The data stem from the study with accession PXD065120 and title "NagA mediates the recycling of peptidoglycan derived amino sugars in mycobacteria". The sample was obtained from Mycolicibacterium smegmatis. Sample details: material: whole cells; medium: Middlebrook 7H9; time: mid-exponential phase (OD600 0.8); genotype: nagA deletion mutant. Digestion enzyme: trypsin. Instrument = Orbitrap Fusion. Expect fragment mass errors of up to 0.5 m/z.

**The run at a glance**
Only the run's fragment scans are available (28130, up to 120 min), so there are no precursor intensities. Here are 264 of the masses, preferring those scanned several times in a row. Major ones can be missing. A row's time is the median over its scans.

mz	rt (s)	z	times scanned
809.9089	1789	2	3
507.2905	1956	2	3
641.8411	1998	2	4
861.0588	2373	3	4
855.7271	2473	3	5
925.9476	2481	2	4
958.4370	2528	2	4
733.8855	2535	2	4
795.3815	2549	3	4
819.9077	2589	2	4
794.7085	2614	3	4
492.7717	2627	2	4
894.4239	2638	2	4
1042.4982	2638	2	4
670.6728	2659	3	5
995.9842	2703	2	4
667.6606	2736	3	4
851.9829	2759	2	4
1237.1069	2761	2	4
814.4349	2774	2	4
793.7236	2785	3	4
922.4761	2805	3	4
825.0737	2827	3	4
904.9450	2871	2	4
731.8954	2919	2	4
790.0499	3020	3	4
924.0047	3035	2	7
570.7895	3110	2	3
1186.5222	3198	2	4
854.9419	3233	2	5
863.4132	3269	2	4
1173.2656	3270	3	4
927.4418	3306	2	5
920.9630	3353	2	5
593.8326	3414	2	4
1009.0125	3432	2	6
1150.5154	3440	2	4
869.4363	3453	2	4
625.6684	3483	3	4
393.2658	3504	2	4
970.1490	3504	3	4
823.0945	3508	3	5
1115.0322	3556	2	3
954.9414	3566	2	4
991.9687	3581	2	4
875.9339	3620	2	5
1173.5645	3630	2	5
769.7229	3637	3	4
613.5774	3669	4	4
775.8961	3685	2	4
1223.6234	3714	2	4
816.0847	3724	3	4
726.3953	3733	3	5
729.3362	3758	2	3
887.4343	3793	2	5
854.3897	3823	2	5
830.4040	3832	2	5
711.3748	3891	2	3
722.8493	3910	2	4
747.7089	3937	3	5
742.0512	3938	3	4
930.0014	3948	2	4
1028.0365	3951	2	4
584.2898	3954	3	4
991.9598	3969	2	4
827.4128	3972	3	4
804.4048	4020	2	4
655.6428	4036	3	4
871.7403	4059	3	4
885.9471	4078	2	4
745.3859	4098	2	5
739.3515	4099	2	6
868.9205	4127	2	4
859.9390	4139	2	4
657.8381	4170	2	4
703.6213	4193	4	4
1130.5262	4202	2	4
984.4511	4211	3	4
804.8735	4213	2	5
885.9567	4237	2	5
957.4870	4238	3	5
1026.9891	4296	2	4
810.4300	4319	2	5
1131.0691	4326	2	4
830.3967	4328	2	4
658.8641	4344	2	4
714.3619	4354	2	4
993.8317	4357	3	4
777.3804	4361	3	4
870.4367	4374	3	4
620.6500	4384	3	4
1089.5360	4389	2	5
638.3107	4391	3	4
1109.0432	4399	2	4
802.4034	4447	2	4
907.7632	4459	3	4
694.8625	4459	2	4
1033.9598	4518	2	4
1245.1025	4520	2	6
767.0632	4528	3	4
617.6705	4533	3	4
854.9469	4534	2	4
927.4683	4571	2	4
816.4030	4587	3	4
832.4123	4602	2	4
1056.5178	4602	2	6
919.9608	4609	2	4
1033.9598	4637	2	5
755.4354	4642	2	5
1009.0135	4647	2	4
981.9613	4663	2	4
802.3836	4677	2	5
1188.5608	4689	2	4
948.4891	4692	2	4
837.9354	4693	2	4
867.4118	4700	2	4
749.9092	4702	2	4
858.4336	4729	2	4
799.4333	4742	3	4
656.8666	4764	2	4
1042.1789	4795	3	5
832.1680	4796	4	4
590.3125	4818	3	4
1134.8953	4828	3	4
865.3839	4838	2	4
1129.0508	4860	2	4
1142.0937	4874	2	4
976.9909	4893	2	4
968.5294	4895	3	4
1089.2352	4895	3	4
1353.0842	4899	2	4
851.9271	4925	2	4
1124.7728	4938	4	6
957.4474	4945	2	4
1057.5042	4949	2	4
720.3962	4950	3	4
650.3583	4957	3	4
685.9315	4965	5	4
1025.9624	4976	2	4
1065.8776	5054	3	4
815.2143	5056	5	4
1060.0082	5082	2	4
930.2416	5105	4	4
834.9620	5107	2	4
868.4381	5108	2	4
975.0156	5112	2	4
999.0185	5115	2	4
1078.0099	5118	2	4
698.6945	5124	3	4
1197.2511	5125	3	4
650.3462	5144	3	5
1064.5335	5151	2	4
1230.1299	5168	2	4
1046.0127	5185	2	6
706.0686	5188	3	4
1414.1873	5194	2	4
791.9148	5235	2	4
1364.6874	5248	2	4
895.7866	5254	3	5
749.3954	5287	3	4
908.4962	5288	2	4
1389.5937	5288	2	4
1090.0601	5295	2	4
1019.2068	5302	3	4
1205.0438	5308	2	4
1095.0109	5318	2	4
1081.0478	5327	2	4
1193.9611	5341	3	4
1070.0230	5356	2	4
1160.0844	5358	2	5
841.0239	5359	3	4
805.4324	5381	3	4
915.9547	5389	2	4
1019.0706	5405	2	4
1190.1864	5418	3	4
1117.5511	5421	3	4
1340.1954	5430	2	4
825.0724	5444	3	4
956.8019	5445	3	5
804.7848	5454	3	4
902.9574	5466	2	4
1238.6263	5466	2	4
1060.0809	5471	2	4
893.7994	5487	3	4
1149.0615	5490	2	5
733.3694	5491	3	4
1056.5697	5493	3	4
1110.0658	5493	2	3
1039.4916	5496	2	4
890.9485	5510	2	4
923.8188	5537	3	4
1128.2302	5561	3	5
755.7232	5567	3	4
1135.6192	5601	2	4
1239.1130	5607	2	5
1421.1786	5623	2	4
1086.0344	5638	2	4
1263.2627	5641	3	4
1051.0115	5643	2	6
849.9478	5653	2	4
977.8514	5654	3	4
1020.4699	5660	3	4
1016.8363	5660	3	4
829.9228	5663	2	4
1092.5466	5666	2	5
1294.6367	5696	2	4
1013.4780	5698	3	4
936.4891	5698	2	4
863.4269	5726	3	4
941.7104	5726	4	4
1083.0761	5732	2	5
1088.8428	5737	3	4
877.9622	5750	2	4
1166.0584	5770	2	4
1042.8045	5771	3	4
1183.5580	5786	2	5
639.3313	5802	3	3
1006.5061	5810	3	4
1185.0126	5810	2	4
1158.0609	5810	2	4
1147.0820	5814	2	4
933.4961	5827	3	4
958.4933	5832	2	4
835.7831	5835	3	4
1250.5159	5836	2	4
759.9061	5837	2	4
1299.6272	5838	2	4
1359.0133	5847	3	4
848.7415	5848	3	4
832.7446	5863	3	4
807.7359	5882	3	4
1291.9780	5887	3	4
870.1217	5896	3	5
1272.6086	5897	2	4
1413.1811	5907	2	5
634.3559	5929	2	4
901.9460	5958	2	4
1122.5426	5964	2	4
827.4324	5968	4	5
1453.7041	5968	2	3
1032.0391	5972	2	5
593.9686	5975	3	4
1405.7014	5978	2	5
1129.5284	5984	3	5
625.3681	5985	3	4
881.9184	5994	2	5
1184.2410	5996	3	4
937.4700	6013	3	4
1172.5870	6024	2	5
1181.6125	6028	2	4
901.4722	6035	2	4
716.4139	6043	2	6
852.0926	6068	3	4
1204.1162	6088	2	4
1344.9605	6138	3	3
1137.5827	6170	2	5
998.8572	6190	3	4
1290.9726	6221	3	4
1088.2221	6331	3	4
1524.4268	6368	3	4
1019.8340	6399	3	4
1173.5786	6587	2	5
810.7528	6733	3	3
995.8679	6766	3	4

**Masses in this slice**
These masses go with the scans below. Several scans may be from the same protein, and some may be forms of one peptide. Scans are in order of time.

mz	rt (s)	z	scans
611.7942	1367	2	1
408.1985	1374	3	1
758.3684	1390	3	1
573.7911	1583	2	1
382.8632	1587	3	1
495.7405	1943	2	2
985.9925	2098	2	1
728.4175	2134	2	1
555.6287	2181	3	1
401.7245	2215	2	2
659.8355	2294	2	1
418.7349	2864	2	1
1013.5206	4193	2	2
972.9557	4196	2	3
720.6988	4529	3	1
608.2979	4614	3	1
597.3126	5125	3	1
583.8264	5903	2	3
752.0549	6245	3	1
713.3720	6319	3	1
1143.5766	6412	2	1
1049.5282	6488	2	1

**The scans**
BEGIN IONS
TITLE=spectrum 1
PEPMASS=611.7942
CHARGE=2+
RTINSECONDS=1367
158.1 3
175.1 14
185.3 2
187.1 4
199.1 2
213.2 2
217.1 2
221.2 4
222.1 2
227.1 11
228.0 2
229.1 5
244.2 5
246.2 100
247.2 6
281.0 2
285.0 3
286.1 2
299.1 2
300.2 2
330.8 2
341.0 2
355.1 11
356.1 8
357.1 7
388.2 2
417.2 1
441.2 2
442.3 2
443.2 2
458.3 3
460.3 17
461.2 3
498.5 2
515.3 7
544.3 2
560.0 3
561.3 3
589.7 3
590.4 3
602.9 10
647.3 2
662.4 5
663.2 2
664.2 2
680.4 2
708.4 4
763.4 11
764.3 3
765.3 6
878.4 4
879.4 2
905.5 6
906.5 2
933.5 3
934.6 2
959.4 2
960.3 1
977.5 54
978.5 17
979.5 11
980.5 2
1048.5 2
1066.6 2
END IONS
Rank 1: SRTDTFGPDAR
Confidence in the match: 99%
Runners-up: none close
Protein: Proteasome subunit beta (prcB, A0QZ47)
Assignments:
ion	m/z
y_1-NH3	158.1
y_1	175.1
b_2-NH3	227.1
y_2-NH3	229.1
b_2	244.2
y_2	246.2
b_6²⁺	355.1
y_4-NH3	441.2
y_4	458.3
b_4	460.3
b_4+i	461.2
y_5	515.3
b_5	561.3
parent-H2O²⁺	602.9
y_6	662.4
y_6+i	663.2
b_6	708.4
y_7	763.4
y_7+i	764.3
b_7	765.3
y_8	878.4
y_8+i	879.4
b_9	977.5
b_9+i	978.5
y_9	979.5
y_9+i	980.5
b_10	1048.5

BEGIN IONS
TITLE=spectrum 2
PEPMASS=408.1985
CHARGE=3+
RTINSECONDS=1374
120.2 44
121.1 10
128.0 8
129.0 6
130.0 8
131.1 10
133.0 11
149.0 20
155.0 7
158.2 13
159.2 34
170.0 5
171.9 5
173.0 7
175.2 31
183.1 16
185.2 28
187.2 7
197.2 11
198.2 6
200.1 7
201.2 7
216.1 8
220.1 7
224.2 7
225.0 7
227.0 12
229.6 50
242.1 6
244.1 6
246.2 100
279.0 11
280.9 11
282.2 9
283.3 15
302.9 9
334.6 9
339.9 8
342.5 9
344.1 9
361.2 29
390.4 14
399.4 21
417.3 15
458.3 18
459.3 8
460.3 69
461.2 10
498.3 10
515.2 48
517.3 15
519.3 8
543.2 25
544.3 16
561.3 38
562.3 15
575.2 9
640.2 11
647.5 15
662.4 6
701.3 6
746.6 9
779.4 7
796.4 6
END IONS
The same neutral mass as scan 1, at another charge and at about the same time. The peaks in common include that scan's b_2, b_4, b_5, y_1, y_2, y_4, y_5 and y_6.
Rank 1: SRTDTFGPDAR
Confidence in the match: 99%
Runners-up: none close
Protein: Proteasome subunit beta (prcB, A0QZ47)
Assignments:
ion	m/z
imm(F)	120.2
y_1	175.2
a_2	216.1
y_4²⁺	229.6
b_2	244.1
y_2	246.2
y_3	361.2
y_4	458.3
b_4	460.3
b_4+i	461.2
y_5-NH3	498.3
y_5	515.2
b_5	561.3
b_5+i	562.3
y_6	662.4

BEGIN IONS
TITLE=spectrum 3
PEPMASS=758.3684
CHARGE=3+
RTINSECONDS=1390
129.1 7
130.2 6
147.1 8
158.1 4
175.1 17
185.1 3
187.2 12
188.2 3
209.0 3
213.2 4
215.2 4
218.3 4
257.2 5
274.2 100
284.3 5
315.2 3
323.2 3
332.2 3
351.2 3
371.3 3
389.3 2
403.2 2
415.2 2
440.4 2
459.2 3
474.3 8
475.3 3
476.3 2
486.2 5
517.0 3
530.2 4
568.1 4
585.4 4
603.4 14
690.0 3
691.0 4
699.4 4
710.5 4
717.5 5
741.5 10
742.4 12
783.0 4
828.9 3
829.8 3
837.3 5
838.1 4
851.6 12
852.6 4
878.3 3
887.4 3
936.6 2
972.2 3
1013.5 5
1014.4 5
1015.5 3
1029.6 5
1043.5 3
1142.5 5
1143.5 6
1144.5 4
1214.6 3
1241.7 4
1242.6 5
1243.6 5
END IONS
Rank 1: DVTEERPADEVHANHVAANAK
Confidence in the match: 99%
Runners-up: none close
Protein: Medium/long-chain-fatty-acid--CoA/3-oxocholest-4-en-26-oate--CoA ligase (fadD19, A0R4Q2)
Assignments:
ion	m/z
y_1-H2O	129.1
y_1	147.1
a_2	187.2
b_2	215.2
y_2	218.3
y_3-NH3	315.2
y_3	332.2
y_4	403.2
y_5	474.3
y_5+i	475.3
y_10²⁺	517.0
b_12²⁺	690.0
y_7	710.5
b_9	1013.5
b_10	1142.5
b_11	1241.7

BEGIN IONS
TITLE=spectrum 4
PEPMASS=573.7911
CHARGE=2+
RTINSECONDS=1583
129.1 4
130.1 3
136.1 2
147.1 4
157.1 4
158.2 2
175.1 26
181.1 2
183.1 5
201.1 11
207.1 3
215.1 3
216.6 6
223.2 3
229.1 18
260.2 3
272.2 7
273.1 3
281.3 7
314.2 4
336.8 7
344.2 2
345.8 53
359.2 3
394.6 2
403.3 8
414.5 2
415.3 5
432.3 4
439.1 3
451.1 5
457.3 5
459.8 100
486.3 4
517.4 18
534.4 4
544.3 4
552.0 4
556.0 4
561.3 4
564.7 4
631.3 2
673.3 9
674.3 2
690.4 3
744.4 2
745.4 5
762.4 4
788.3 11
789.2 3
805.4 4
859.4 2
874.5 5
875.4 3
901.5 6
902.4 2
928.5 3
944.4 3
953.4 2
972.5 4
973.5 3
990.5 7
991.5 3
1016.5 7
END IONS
Rank 1: LDLDEETRR
Confidence in the match: 99%
Runners-up: none close
Protein: Histidine--tRNA ligase (hisS, A0QWK7)
Assignments:
ion	m/z
y_1-H2O	157.1
y_1	175.1
a_2	201.1
b_2	229.1
y_5²⁺	345.8
y_3-NH3	415.3
y_3	432.3
b_4	457.3
y_7²⁺	459.8
y_8²⁺	517.4
y_4-NH3	544.3
y_4	561.3
y_5-NH3	673.3
y_5-NH3+i	674.3
y_5	690.4
y_6-NH3 or a_7	788.3
y_6	805.4
y_7-NH3	901.5
y_7-NH3+i	902.4
b_8	972.5
b_8+i	973.5
y_8-NH3	1016.5

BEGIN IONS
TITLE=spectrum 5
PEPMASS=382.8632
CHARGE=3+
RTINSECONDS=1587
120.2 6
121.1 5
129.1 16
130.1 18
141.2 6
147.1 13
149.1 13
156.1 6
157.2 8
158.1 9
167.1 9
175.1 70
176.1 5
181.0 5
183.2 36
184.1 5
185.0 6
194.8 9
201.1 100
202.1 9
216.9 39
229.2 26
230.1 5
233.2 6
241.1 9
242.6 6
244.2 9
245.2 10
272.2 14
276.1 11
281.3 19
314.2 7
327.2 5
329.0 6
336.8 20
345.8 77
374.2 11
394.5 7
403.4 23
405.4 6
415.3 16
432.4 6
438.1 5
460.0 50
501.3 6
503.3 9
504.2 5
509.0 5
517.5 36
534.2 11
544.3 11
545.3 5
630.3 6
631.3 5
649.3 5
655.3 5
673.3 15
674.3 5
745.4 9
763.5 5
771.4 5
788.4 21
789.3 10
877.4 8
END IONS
Same neutral mass as scan 4, at another charge and at about the same time. Shared peaks include that scan's y_1, y_3, y_5²⁺, y_7²⁺ and y_8²⁺.
Rank 1: LDLDEETRR
Confidence in the match: 99%
Runners-up: none close
Protein: Histidine--tRNA ligase (hisS, A0QWK7)
Assignments:
ion	m/z
y_1-NH3	158.1
y_1	175.1
a_2	201.1
y_3²⁺	216.9
b_2 or b_4²⁺	229.2
y_4-H2O²⁺	272.2
y_4²⁺	281.3
y_5-H2O²⁺	336.8
y_5²⁺	345.8
y_6²⁺	403.4
y_3-NH3	415.3
y_3	432.4
y_7²⁺	460.0
y_8²⁺	517.5
y_4-NH3	544.3
y_4-NH3+i	545.3
y_5-NH3	673.3
y_5-NH3+i	674.3
y_6-NH3 or a_7	788.4

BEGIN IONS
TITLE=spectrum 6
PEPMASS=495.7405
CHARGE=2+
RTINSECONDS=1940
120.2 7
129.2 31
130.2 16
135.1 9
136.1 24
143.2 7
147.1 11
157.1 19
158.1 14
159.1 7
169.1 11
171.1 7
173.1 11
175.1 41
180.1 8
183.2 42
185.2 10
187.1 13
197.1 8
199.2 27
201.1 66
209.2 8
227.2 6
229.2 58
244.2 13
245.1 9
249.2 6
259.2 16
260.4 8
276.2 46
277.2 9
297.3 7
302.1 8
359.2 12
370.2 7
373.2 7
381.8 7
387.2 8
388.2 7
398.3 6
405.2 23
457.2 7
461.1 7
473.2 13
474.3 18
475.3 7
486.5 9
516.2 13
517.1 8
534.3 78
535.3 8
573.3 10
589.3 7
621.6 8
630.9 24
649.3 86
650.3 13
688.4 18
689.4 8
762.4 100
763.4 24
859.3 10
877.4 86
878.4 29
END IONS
Compared with scan 4, this peptide measures about 156.10 Da lighter. Recurring here: that scan's b_2, b_4 and y_1. Shifted by that mass, divided by the ion's charge: that scan's y_3 to 276.2 (y_2 here), y_4 to 405.2 (y_3 here), y_5 to 534.3 (y_4 here), y_6 to 649.3 (y_5 here), y_7²⁺ to 381.8 (y_6²⁺ here).
Rank 1: LDLDEETR
Confidence in the match: 99%
Runners-up: none close
Protein: Histidine--tRNA ligase (hisS, A0QWK7)
Assignments:
ion	m/z
y_1-H2O	157.1
y_1	175.1
a_2	201.1
b_2	229.2
y_2-NH3	259.2
y_2	276.2
y_6²⁺	381.8
y_3-H2O	387.2
y_3	405.2
b_4	457.2
y_4	534.3
y_4+i	535.3
y_5	649.3
y_5+i	650.3
y_6	762.4
y_6+i	763.4
y_7	877.4
y_7+i	878.4

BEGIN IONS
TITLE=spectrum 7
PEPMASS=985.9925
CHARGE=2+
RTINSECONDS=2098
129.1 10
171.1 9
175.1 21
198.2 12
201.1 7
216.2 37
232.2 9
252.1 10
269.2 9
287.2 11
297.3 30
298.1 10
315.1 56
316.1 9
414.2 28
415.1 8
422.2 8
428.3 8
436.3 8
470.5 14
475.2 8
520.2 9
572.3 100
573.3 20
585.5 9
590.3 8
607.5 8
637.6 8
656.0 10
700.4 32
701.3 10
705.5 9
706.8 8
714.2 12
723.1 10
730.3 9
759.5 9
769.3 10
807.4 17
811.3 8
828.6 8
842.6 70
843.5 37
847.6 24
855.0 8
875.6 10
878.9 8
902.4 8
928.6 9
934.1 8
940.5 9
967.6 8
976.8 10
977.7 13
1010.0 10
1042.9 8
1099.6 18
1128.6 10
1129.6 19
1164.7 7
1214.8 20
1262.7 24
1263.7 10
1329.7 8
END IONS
Rank 1: NTVVLDDDGNEVKPGSGVR
Confidence in the match: 99%
Runners-up: none close
Protein: Medium/long-chain-fatty-acid--CoA/3-oxocholest-4-en-26-oate--CoA ligase (fadD19, A0R4Q2)
Assignments:
ion	m/z
y_1	175.1
b_2-H2O	198.2
b_2	216.2
a_3	287.2
b_3-H2O	297.3
b_3	315.1
b_4	414.2
b_4+i	415.1
y_5	475.2
y_6	572.3
y_6+i	573.3
y_7	700.4
y_7+i	701.3
y_14²⁺	723.1
y_9	928.6
y_11	1099.6
y_12	1214.8
y_13	1329.7

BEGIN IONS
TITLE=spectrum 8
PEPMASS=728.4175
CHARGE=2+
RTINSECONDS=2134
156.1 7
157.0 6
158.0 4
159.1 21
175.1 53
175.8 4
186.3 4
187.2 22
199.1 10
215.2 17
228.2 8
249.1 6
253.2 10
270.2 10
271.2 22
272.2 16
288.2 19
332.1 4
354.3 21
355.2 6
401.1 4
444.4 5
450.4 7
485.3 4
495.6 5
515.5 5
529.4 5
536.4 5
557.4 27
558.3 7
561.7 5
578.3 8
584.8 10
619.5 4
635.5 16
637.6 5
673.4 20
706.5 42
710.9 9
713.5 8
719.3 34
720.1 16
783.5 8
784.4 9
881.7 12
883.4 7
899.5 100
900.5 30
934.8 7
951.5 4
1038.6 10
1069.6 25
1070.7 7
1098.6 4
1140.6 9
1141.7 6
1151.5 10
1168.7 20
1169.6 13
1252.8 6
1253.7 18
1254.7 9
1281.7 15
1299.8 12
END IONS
Rank 1: SVTLRPEGTAGVIR
Confidence in the match: 99%
Runners-up: none close
Protein: Histidine--tRNA ligase (hisS, A0QWK7)
Assignments:
ion	m/z
a_2	159.1
y_1	175.1
b_2	187.2
b_3-H2O	270.2
y_2-NH3	271.2
b_3 or y_2	288.2
b_4	401.1
y_4	444.4
y_9²⁺	450.4
y_5	515.5
a_5	529.4
b_5	557.4
b_5+i	558.3
y_11²⁺ or b_12²⁺	584.8
y_12²⁺	635.5
y_7	673.4
parent-H2O²⁺	719.3
b_7	783.5
y_8-H2O	784.4
y_9	899.5
y_9+i	900.5
y_10-NH3	1038.6
b_11	1069.6
b_11+i	1070.7
a_12	1140.6
y_11 or b_12	1168.7
y_12-NH3	1252.8
a_13	1253.7
b_13	1281.7

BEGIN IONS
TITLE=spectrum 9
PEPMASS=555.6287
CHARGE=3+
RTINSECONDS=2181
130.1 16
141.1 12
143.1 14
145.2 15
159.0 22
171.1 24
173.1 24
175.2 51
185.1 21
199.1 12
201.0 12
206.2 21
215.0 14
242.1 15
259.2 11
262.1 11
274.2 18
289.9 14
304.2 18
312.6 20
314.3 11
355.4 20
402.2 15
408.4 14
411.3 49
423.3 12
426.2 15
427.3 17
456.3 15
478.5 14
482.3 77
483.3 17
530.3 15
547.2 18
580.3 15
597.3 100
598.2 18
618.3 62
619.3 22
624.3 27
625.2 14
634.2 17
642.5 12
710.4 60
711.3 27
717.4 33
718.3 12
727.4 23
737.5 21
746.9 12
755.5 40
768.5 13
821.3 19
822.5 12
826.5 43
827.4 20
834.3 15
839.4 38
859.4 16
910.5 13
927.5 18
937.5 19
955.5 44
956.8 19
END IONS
Rank 1: EGTRPTLAELDAHVR
Confidence in the match: 99%
Runners-up: none close
Protein: Medium/long-chain-fatty-acid--CoA/3-oxocholest-4-en-26-oate--CoA ligase (fadD19, A0R4Q2)
Assignments:
ion	m/z
a_2	159.0
y_1	175.2
y_3²⁺	206.2
y_2	274.2
y_3	411.3
b_4-H2O	426.2
b_9²⁺	478.5
y_4	482.3
y_4+i	483.3
y_5-NH3	580.3
y_5	597.3
y_5+i	598.2
b_6-H2O	624.3
b_6-H2O+i	625.2
y_6	710.4
y_6+i	711.3
b_7	755.5
y_14²⁺	768.5
b_8	826.5
b_8+i	827.4
y_7	839.4
y_8	910.5
b_9-H2O	937.5
b_9	955.5

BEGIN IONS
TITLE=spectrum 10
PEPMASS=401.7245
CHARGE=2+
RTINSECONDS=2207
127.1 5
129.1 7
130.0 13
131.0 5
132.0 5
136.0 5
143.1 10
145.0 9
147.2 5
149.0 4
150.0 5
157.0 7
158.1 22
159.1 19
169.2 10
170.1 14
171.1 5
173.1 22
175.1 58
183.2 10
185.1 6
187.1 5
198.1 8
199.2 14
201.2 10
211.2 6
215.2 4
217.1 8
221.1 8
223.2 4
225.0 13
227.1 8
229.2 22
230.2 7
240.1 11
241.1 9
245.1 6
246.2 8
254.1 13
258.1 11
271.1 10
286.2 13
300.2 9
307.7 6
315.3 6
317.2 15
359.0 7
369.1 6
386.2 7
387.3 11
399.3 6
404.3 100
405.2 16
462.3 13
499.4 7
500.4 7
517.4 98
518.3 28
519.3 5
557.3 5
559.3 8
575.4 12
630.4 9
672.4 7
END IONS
Rank 1: DGLLSAAR
Confidence in the match: 99%
Runners-up: none close
Protein: Histidine--tRNA ligase (hisS, A0QWK7)
Assignments:
ion	m/z
a_2	145.0
b_2	173.1
y_1	175.1
y_2-NH3	229.2
y_2	246.2
a_3	258.1
b_3	286.2
y_3-NH3	300.2
y_3	317.2
y_4-H2O	386.2
y_4-NH3	387.3
b_4	399.3
y_4	404.3
y_4+i	405.2
y_5-H2O	499.4
y_5	517.4
y_5+i	518.3
b_6	557.3
y_6	630.4

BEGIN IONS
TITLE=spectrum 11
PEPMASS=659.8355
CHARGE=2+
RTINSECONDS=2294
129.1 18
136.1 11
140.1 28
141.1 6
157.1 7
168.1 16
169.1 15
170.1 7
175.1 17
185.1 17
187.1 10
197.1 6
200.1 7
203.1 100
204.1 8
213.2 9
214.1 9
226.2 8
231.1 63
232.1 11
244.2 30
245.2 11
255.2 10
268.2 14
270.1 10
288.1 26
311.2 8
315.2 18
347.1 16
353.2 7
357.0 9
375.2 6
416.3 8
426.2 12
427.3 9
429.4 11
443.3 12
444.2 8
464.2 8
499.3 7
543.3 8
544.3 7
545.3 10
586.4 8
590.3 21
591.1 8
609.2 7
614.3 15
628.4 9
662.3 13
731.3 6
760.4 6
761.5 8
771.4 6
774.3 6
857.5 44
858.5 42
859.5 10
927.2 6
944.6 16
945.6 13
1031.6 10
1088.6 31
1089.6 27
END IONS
Rank 1: TEGSSPVAFQAPK
Confidence in the match: 99%
Runners-up: none close
Protein: Histidine--tRNA ligase (hisS, A0QWK7)
Assignments:
ion	m/z
y_1-H2O	129.1
a_2	203.1
b_2-H2O	213.2
y_2-H2O	226.2
b_2	231.1
y_2	244.2
b_3-H2O	270.1
b_3	288.1
y_3	315.2
a_4	347.1
b_4	375.2
y_4-NH3	426.2
y_8²⁺	429.4
y_4	443.3
y_5	590.3
y_5+i	591.1
y_12²⁺	609.2
y_7	760.4
y_8	857.5
y_9	944.6
y_10	1031.6
y_11	1088.6
y_11+i	1089.6

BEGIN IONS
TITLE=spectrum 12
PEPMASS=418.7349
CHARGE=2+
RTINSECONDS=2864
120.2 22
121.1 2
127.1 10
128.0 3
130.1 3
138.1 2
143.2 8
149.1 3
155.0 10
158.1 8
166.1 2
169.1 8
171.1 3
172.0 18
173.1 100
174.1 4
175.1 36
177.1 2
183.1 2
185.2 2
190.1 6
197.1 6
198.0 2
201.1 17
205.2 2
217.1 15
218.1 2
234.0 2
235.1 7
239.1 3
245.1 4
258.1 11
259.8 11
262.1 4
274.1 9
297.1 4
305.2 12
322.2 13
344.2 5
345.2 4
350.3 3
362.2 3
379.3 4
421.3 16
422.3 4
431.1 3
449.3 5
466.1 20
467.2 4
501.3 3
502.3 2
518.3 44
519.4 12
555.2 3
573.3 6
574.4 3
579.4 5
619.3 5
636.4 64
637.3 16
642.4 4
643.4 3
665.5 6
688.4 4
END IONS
Rank 1: SLGLSGFR
Confidence in the match: 99%
Runners-up: none close
Protein: Histidine--tRNA ligase (hisS, A0QWK7)
Assignments:
ion	m/z
imm(F)	120.2
y_1-NH3	158.1
a_2	173.1
y_1	175.1
b_2-H2O	183.1
b_2	201.1
b_3	258.1
y_2-NH3	305.2
y_2	322.2
y_3-NH3	362.2
y_3	379.3
y_4	466.1
y_4+i	467.2
y_5	579.4
y_6-NH3	619.3
y_6	636.4
y_6+i	637.3

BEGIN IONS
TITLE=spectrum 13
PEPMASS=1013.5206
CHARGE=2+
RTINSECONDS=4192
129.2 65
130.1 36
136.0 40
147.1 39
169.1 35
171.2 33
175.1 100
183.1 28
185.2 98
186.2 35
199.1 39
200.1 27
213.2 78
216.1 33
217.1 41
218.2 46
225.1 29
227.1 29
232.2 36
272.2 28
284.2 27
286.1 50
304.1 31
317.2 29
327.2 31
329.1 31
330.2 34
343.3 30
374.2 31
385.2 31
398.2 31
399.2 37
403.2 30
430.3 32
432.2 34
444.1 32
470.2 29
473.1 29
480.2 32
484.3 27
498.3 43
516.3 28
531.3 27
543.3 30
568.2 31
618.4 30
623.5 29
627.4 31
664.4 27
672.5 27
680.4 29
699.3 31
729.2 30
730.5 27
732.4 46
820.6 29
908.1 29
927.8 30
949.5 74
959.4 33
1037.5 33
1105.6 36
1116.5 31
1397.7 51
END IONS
Rank 1: VITDSIGSSETGFGGTSIVAK
Confidence in the match: 99%
Runners-up: none close
Protein: Medium/long-chain-fatty-acid--CoA/3-oxocholest-4-en-26-oate--CoA ligase (fadD19, A0R4Q2)
Assignments:
ion	m/z
y_1-H2O	129.2
y_1	147.1
a_2	185.2
b_2	213.2
y_2	218.2
a_3	286.1
y_3	317.2
y_4	430.3
b_5-H2O	498.3
b_5	516.3
y_6	618.4
y_13²⁺	627.4
y_15²⁺	699.3
y_8	732.4
y_11	1037.5
y_15	1397.7

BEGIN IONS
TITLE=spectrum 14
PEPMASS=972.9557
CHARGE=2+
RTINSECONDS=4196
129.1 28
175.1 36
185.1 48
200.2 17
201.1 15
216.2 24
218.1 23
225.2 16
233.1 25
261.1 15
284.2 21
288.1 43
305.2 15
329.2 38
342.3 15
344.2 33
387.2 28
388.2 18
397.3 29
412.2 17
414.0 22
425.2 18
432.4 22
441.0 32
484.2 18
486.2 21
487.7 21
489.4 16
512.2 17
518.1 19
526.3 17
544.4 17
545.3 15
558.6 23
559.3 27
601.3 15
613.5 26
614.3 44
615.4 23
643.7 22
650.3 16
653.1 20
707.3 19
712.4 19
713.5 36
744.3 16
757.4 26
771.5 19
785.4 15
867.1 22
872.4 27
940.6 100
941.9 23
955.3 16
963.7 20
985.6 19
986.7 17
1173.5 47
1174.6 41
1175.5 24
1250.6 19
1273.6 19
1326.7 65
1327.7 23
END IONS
Rank 1: EMTADAPLMLDHLSDSAK
Confidence in the match: 99%
Runners-up: none close
Protein: Histidine--tRNA ligase (hisS, A0QWK7)
Assignments:
ion	m/z
y_1-H2O	129.1
y_2-H2O	200.2
y_2	218.1
a_2	233.1
b_2	261.1
y_3	305.2
b_3-H2O	344.2
b_6-H2O	601.3
y_7	757.4
y_8	872.4
y_9	985.6
y_12	1326.7
y_12+i	1327.7

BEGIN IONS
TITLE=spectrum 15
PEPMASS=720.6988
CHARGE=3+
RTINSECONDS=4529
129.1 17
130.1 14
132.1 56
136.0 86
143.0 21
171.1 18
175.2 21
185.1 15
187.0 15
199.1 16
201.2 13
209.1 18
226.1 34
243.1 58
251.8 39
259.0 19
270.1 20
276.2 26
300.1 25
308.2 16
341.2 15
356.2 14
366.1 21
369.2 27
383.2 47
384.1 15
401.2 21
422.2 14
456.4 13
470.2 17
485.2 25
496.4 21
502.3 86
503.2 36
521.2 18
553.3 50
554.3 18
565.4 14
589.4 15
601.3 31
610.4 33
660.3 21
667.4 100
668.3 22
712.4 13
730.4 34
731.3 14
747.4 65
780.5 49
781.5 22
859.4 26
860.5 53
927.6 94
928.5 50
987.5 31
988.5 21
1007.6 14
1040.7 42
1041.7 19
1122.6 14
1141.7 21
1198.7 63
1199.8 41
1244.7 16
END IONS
Rank 1: GIYPTAVTIGAEGAEEVPETR
Confidence in the match: 90%
Runners-up: none close
Protein: Proteasome subunit beta (prcB, A0QZ47)
Assignments:
ion	m/z
imm(Y)	136.0
b_2	171.1
y_1	175.2
y_4²⁺	251.8
y_2	276.2
y_4-NH3	485.2
y_4	502.3
y_4+i	503.2
y_5	601.3
y_6-H2O	712.4
y_6	730.4
y_6+i	731.3
b_16²⁺	780.5
y_7	859.4
y_9	987.5
y_9+i	988.5
y_12	1244.7

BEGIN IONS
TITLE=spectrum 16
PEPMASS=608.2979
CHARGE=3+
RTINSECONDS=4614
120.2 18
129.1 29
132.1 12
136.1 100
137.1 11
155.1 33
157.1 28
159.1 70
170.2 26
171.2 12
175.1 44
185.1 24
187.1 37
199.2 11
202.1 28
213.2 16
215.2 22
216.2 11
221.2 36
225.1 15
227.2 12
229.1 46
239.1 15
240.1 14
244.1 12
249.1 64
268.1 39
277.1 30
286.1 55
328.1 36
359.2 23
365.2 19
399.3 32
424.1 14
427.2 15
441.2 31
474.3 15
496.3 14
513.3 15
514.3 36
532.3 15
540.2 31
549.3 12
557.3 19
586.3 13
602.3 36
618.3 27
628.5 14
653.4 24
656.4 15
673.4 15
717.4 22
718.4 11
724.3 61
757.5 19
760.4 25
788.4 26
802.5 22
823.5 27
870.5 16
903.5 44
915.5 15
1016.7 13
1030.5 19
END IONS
Rank 1: YLFENSDMVALVHER
Confidence in the match: 99%
Runners-up: none close
Protein: Medium/long-chain-fatty-acid--CoA/3-oxocholest-4-en-26-oate--CoA ligase (fadD19, A0R4Q2)
Assignments:
ion	m/z
imm(F)	120.2
imm(Y)	136.1
y_1-H2O	157.1
y_1	175.1
y_3²⁺	221.2
a_2	249.1
b_2	277.1
y_3	441.2
y_4	540.2
parent-H2O³⁺	602.3
y_5	653.4
y_6	724.3
b_13²⁺	760.4
y_7	823.5

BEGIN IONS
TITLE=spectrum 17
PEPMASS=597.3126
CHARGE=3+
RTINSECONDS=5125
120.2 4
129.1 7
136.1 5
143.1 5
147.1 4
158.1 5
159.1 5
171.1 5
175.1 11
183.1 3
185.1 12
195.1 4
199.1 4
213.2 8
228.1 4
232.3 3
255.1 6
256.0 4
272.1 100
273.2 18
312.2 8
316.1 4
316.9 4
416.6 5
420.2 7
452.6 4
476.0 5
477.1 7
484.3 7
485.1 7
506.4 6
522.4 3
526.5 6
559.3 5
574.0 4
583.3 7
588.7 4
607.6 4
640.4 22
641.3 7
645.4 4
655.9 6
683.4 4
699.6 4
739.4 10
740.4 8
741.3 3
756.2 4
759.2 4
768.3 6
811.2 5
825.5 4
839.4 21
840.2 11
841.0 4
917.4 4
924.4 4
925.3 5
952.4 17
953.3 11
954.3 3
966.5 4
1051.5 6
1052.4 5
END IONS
Rank 1: GHPDVFDALVVGVPDPR
Confidence in the match: 99%
Runners-up: none close
Protein: Medium/long-chain-fatty-acid--CoA/3-oxocholest-4-en-26-oate--CoA ligase (fadD19, A0R4Q2)
Assignments:
ion	m/z
imm(F)	120.2
y_1-NH3	158.1
y_1	175.1
b_2	195.1
y_2-NH3	255.1
y_2	272.1
y_4	484.3
y_5	583.3
y_6	640.4
y_6+i	641.3
y_7	739.4
b_7	768.3
b_8	839.4
b_8+i	840.2
b_9	952.4
b_9+i	953.3
b_10	1051.5

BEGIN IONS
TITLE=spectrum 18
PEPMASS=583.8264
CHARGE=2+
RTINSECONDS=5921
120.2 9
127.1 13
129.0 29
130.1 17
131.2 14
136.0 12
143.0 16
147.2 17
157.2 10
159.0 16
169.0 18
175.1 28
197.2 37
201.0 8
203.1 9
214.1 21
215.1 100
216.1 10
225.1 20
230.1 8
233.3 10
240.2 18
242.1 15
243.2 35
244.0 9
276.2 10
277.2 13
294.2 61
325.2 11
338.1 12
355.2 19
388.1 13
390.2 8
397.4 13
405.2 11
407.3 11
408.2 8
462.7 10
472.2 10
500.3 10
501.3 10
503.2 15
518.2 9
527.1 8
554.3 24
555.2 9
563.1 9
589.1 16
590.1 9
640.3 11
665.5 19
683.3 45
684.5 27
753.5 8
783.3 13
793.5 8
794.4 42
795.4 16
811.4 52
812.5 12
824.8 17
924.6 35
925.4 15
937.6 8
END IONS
Rank 1: ELLQEFLFK
Confidence in the match: 99%
Runners-up: none close
Protein: Histidine--tRNA ligase (hisS, A0QWK7)
Assignments:
ion	m/z
imm(F)	120.2
y_1	147.2
a_2	215.1
b_2-H2O	225.1
b_2	243.2
y_2-NH3	277.2
y_2	294.2
b_3-H2O	338.1
y_3-NH3	390.2
y_3	407.3
y_7²⁺	462.7
y_4	554.3
y_4+i	555.2
y_5	683.3
y_6-H2O	793.5
y_6-NH3	794.4
y_6-NH3+i	795.4
y_6	811.4
y_6+i	812.5
y_7	924.6
y_7+i	925.4

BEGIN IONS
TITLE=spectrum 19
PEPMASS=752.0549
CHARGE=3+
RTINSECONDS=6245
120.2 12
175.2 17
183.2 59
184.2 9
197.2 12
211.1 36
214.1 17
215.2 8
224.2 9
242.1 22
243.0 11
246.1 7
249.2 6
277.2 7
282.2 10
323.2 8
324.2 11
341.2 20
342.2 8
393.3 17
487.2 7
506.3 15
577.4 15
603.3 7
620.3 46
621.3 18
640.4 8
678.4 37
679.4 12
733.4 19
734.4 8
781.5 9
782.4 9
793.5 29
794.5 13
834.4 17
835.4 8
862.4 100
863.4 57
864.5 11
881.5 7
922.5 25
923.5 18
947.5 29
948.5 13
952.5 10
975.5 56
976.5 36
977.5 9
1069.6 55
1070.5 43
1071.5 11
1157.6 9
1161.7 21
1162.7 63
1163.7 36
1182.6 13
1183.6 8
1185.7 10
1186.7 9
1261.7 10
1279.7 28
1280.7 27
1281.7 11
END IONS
Rank 1: RAGYGDIELPIFEDTALFAR
Confidence in the match: 99%
Runners-up: none close
Protein: Histidine--tRNA ligase (hisS, A0QWK7)
Assignments:
ion	m/z
imm(F)	120.2
y_1	175.2
y_3²⁺	197.2
b_2-NH3	211.1
y_2	246.1
y_3	393.3
b_5-H2O	487.2
y_4	506.3
y_5	577.4
b_6-NH3	603.3
b_6	620.3
b_6+i	621.3
y_11²⁺	640.4
y_6	678.4
y_6+i	679.4
b_7	733.4
b_7+i	734.4
y_7	793.5
y_7+i	794.5
a_8	834.4
b_8	862.4
b_8+i	863.4
y_8	922.5
y_8+i	923.5
a_9	947.5
b_9	975.5
b_9+i	976.5
y_9	1069.6
y_9+i	1070.5
y_10	1182.6
y_10+i	1183.6
b_11	1185.7
b_11+i	1186.7
y_11-H2O	1261.7
y_11	1279.7
y_11+i	1280.7

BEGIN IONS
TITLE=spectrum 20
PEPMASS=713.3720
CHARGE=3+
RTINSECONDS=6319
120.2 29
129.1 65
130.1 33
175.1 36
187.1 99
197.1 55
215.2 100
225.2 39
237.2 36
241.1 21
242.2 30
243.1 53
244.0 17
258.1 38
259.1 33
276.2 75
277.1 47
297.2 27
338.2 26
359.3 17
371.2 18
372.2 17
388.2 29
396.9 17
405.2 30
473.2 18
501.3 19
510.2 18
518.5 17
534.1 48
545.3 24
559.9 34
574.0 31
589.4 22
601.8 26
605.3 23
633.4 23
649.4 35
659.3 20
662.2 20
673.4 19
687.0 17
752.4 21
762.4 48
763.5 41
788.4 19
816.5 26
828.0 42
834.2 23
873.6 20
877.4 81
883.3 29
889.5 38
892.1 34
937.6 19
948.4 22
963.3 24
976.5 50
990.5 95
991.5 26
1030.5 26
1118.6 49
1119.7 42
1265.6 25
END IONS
Compared with scan 18, this peptide measures about 971.46 Da heavier. Shared peaks include that scan's b_2. Moved by the same mass, divided by the ion's charge: scan 18's y_1 to 1118.6 (y_9 here), y_2 to 1265.6 (y_10 here), y_7²⁺ to 948.4 (y_15²⁺ here).
Rank 1: ELLQEFLFKLDLDEETR
Confidence in the match: 99%
Runners-up: none close
Protein: Histidine--tRNA ligase (hisS, A0QWK7)
Assignments:
ion	m/z
imm(F)	120.2
y_1	175.1
a_2	215.2
b_2-H2O	225.2
b_2	243.1
y_2	276.2
b_3-H2O	338.2
y_3-NH3	388.2
y_3	405.2
y_9²⁺	559.9
y_10²⁺	633.4
y_5	649.4
y_6	762.4
y_13²⁺	828.0
b_7	873.6
y_7	877.4
y_14²⁺	892.1
y_15²⁺	948.4
y_8	990.5
y_8+i	991.5
y_9	1118.6
y_9+i	1119.7
y_10	1265.6

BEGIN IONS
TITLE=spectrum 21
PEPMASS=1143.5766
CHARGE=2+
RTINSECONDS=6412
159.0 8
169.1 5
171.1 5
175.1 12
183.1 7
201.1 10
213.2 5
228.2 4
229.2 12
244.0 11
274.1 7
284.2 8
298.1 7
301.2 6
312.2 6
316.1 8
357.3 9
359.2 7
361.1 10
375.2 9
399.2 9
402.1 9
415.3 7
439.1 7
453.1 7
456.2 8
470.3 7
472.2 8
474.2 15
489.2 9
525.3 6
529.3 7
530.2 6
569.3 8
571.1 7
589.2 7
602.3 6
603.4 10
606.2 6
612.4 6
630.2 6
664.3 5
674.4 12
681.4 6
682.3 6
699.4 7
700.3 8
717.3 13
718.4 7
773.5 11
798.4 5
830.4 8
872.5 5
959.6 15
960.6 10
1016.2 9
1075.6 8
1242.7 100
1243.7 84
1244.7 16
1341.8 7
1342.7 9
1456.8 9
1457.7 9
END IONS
Rank 1: DLSTGDQIDVPADSVVAEVLSR
Confidence in the match: 99%
Runners-up: none close
Protein: Histidine--tRNA ligase (hisS, A0QWK7)
Assignments:
ion	m/z
y_1	175.1
a_2	201.1
b_2	229.2
y_2-H2O	244.0
b_3-H2O	298.1
b_3	316.1
y_3-H2O	357.3
y_3	375.2
b_4-H2O	399.2
b_5-H2O	456.2
b_5 or y_4	474.2
b_6-H2O	571.1
b_6	589.2
y_5	603.4
y_6	674.4
b_7-H2O	699.4
b_7-NH3	700.3
b_7	717.3
b_7+i	718.4
y_7	773.5
b_8	830.4
y_8	872.5
y_9	959.6
y_9+i	960.6
y_12	1242.7
y_12+i	1243.7
y_13	1341.8
y_14	1456.8
y_14+i	1457.7

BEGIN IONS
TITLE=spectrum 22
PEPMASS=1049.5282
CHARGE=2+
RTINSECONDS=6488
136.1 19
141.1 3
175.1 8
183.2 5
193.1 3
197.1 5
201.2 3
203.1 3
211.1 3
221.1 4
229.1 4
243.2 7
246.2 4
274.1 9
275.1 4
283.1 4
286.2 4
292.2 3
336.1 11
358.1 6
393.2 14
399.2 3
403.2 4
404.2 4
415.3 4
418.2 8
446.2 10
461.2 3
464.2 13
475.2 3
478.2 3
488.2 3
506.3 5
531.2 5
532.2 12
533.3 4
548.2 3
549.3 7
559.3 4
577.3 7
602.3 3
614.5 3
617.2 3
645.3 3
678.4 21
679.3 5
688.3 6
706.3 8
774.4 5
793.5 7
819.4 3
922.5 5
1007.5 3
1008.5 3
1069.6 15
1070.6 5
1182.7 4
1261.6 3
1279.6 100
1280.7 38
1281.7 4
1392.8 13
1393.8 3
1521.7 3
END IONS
Relative to scan 19, this peptide measures about 156.10 Da lighter. The peaks in common include scan 19's y_3, y_4, y_6, y_7, y_8, y_9, y_10 and y_11. Moved by the same mass: that scan's b_6 to 464.2 (b_5 here), b_8 to 706.3 (b_7 here), b_9 to 819.4 (b_8 here).
Rank 1: AGYGDIELPIFEDTALFAR
Confidence in the match: 99%
Runners-up: none close
Protein: Histidine--tRNA ligase (hisS, A0QWK7)
Assignments:
ion	m/z
imm(Y)	136.1
y_1	175.1
y_2-NH3	229.1
y_2	246.2
b_3-H2O	274.1
b_3	292.2
y_3	393.2
b_5-H2O	446.2
b_5	464.2
y_4-H2O	488.2
y_4	506.3
a_6	549.3
y_6	678.4
y_6+i	679.3
b_7-H2O	688.3
b_7	706.3
y_7	793.5
b_8	819.4
y_8	922.5
y_9	1069.6
y_9+i	1070.6
y_10	1182.7
y_11-H2O	1261.6
y_11	1279.6
y_11+i	1280.7
y_12	1392.8
y_12+i	1393.8

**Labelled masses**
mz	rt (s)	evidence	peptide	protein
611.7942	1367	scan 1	SRTDTFGPDAR	prcB
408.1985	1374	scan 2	SRTDTFGPDAR	prcB
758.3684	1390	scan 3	DVTEERPADEVHANHVAANAK	fadD19
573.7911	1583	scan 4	LDLDEETRR	hisS
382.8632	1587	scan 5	LDLDEETRR	hisS
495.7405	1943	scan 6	LDLDEETR	hisS
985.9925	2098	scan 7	NTVVLDDDGNEVKPGSGVR	fadD19
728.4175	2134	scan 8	SVTLRPEGTAGVIR	hisS
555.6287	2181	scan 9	EGTRPTLAELDAHVR	fadD19
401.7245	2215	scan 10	DGLLSAAR	hisS
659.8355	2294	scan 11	TEGSSPVAFQAPK	hisS
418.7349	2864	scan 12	SLGLSGFR	hisS
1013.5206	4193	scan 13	VITDSIGSSETGFGGTSIVAK	fadD19
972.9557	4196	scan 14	EMTADAPLMLDHLSDSAK	hisS
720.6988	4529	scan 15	GIYPTAVTIGAEGAEEVPETR	prcB
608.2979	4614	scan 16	YLFENSDMVALVHER	fadD19
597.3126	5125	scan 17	GHPDVFDALVVGVPDPR	fadD19
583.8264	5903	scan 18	ELLQEFLFK	hisS
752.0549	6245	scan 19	RAGYGDIELPIFEDTALFAR	hisS
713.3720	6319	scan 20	ELLQEFLFKLDLDEETR	hisS
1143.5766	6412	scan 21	DLSTGDQIDVPADSVVAEVLSR	hisS
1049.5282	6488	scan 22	AGYGDIELPIFEDTALFAR	hisS

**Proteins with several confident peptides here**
- Scans 1, 2 and 15: 2 peptides of Proteasome subunit beta (prcB, A0QZ47). These scans cover residues 251-271 and 284-294 of its 303 residues.
- Scans 3, 7, 9, 13, 16 and 17: 6 peptides of Medium/long-chain-fatty-acid--CoA/3-oxocholest-4-en-26-oate--CoA ligase (fadD19, A0R4Q2). These scans cover residues 94-108, 327-347, 362-380, 455-471, 484-498 and 531-551 of its 551 residues.
- Scans 4, 5, 6, 8, 10, 11, 12, 14, 18, 19, 20, 21 and 22: 12 peptides of Histidine--tRNA ligase (hisS, A0QWK7). These scans cover residues 2-14, 32-59, 82-95, 160-167, 184-201, 220-237 and 402-423 of its 426 residues.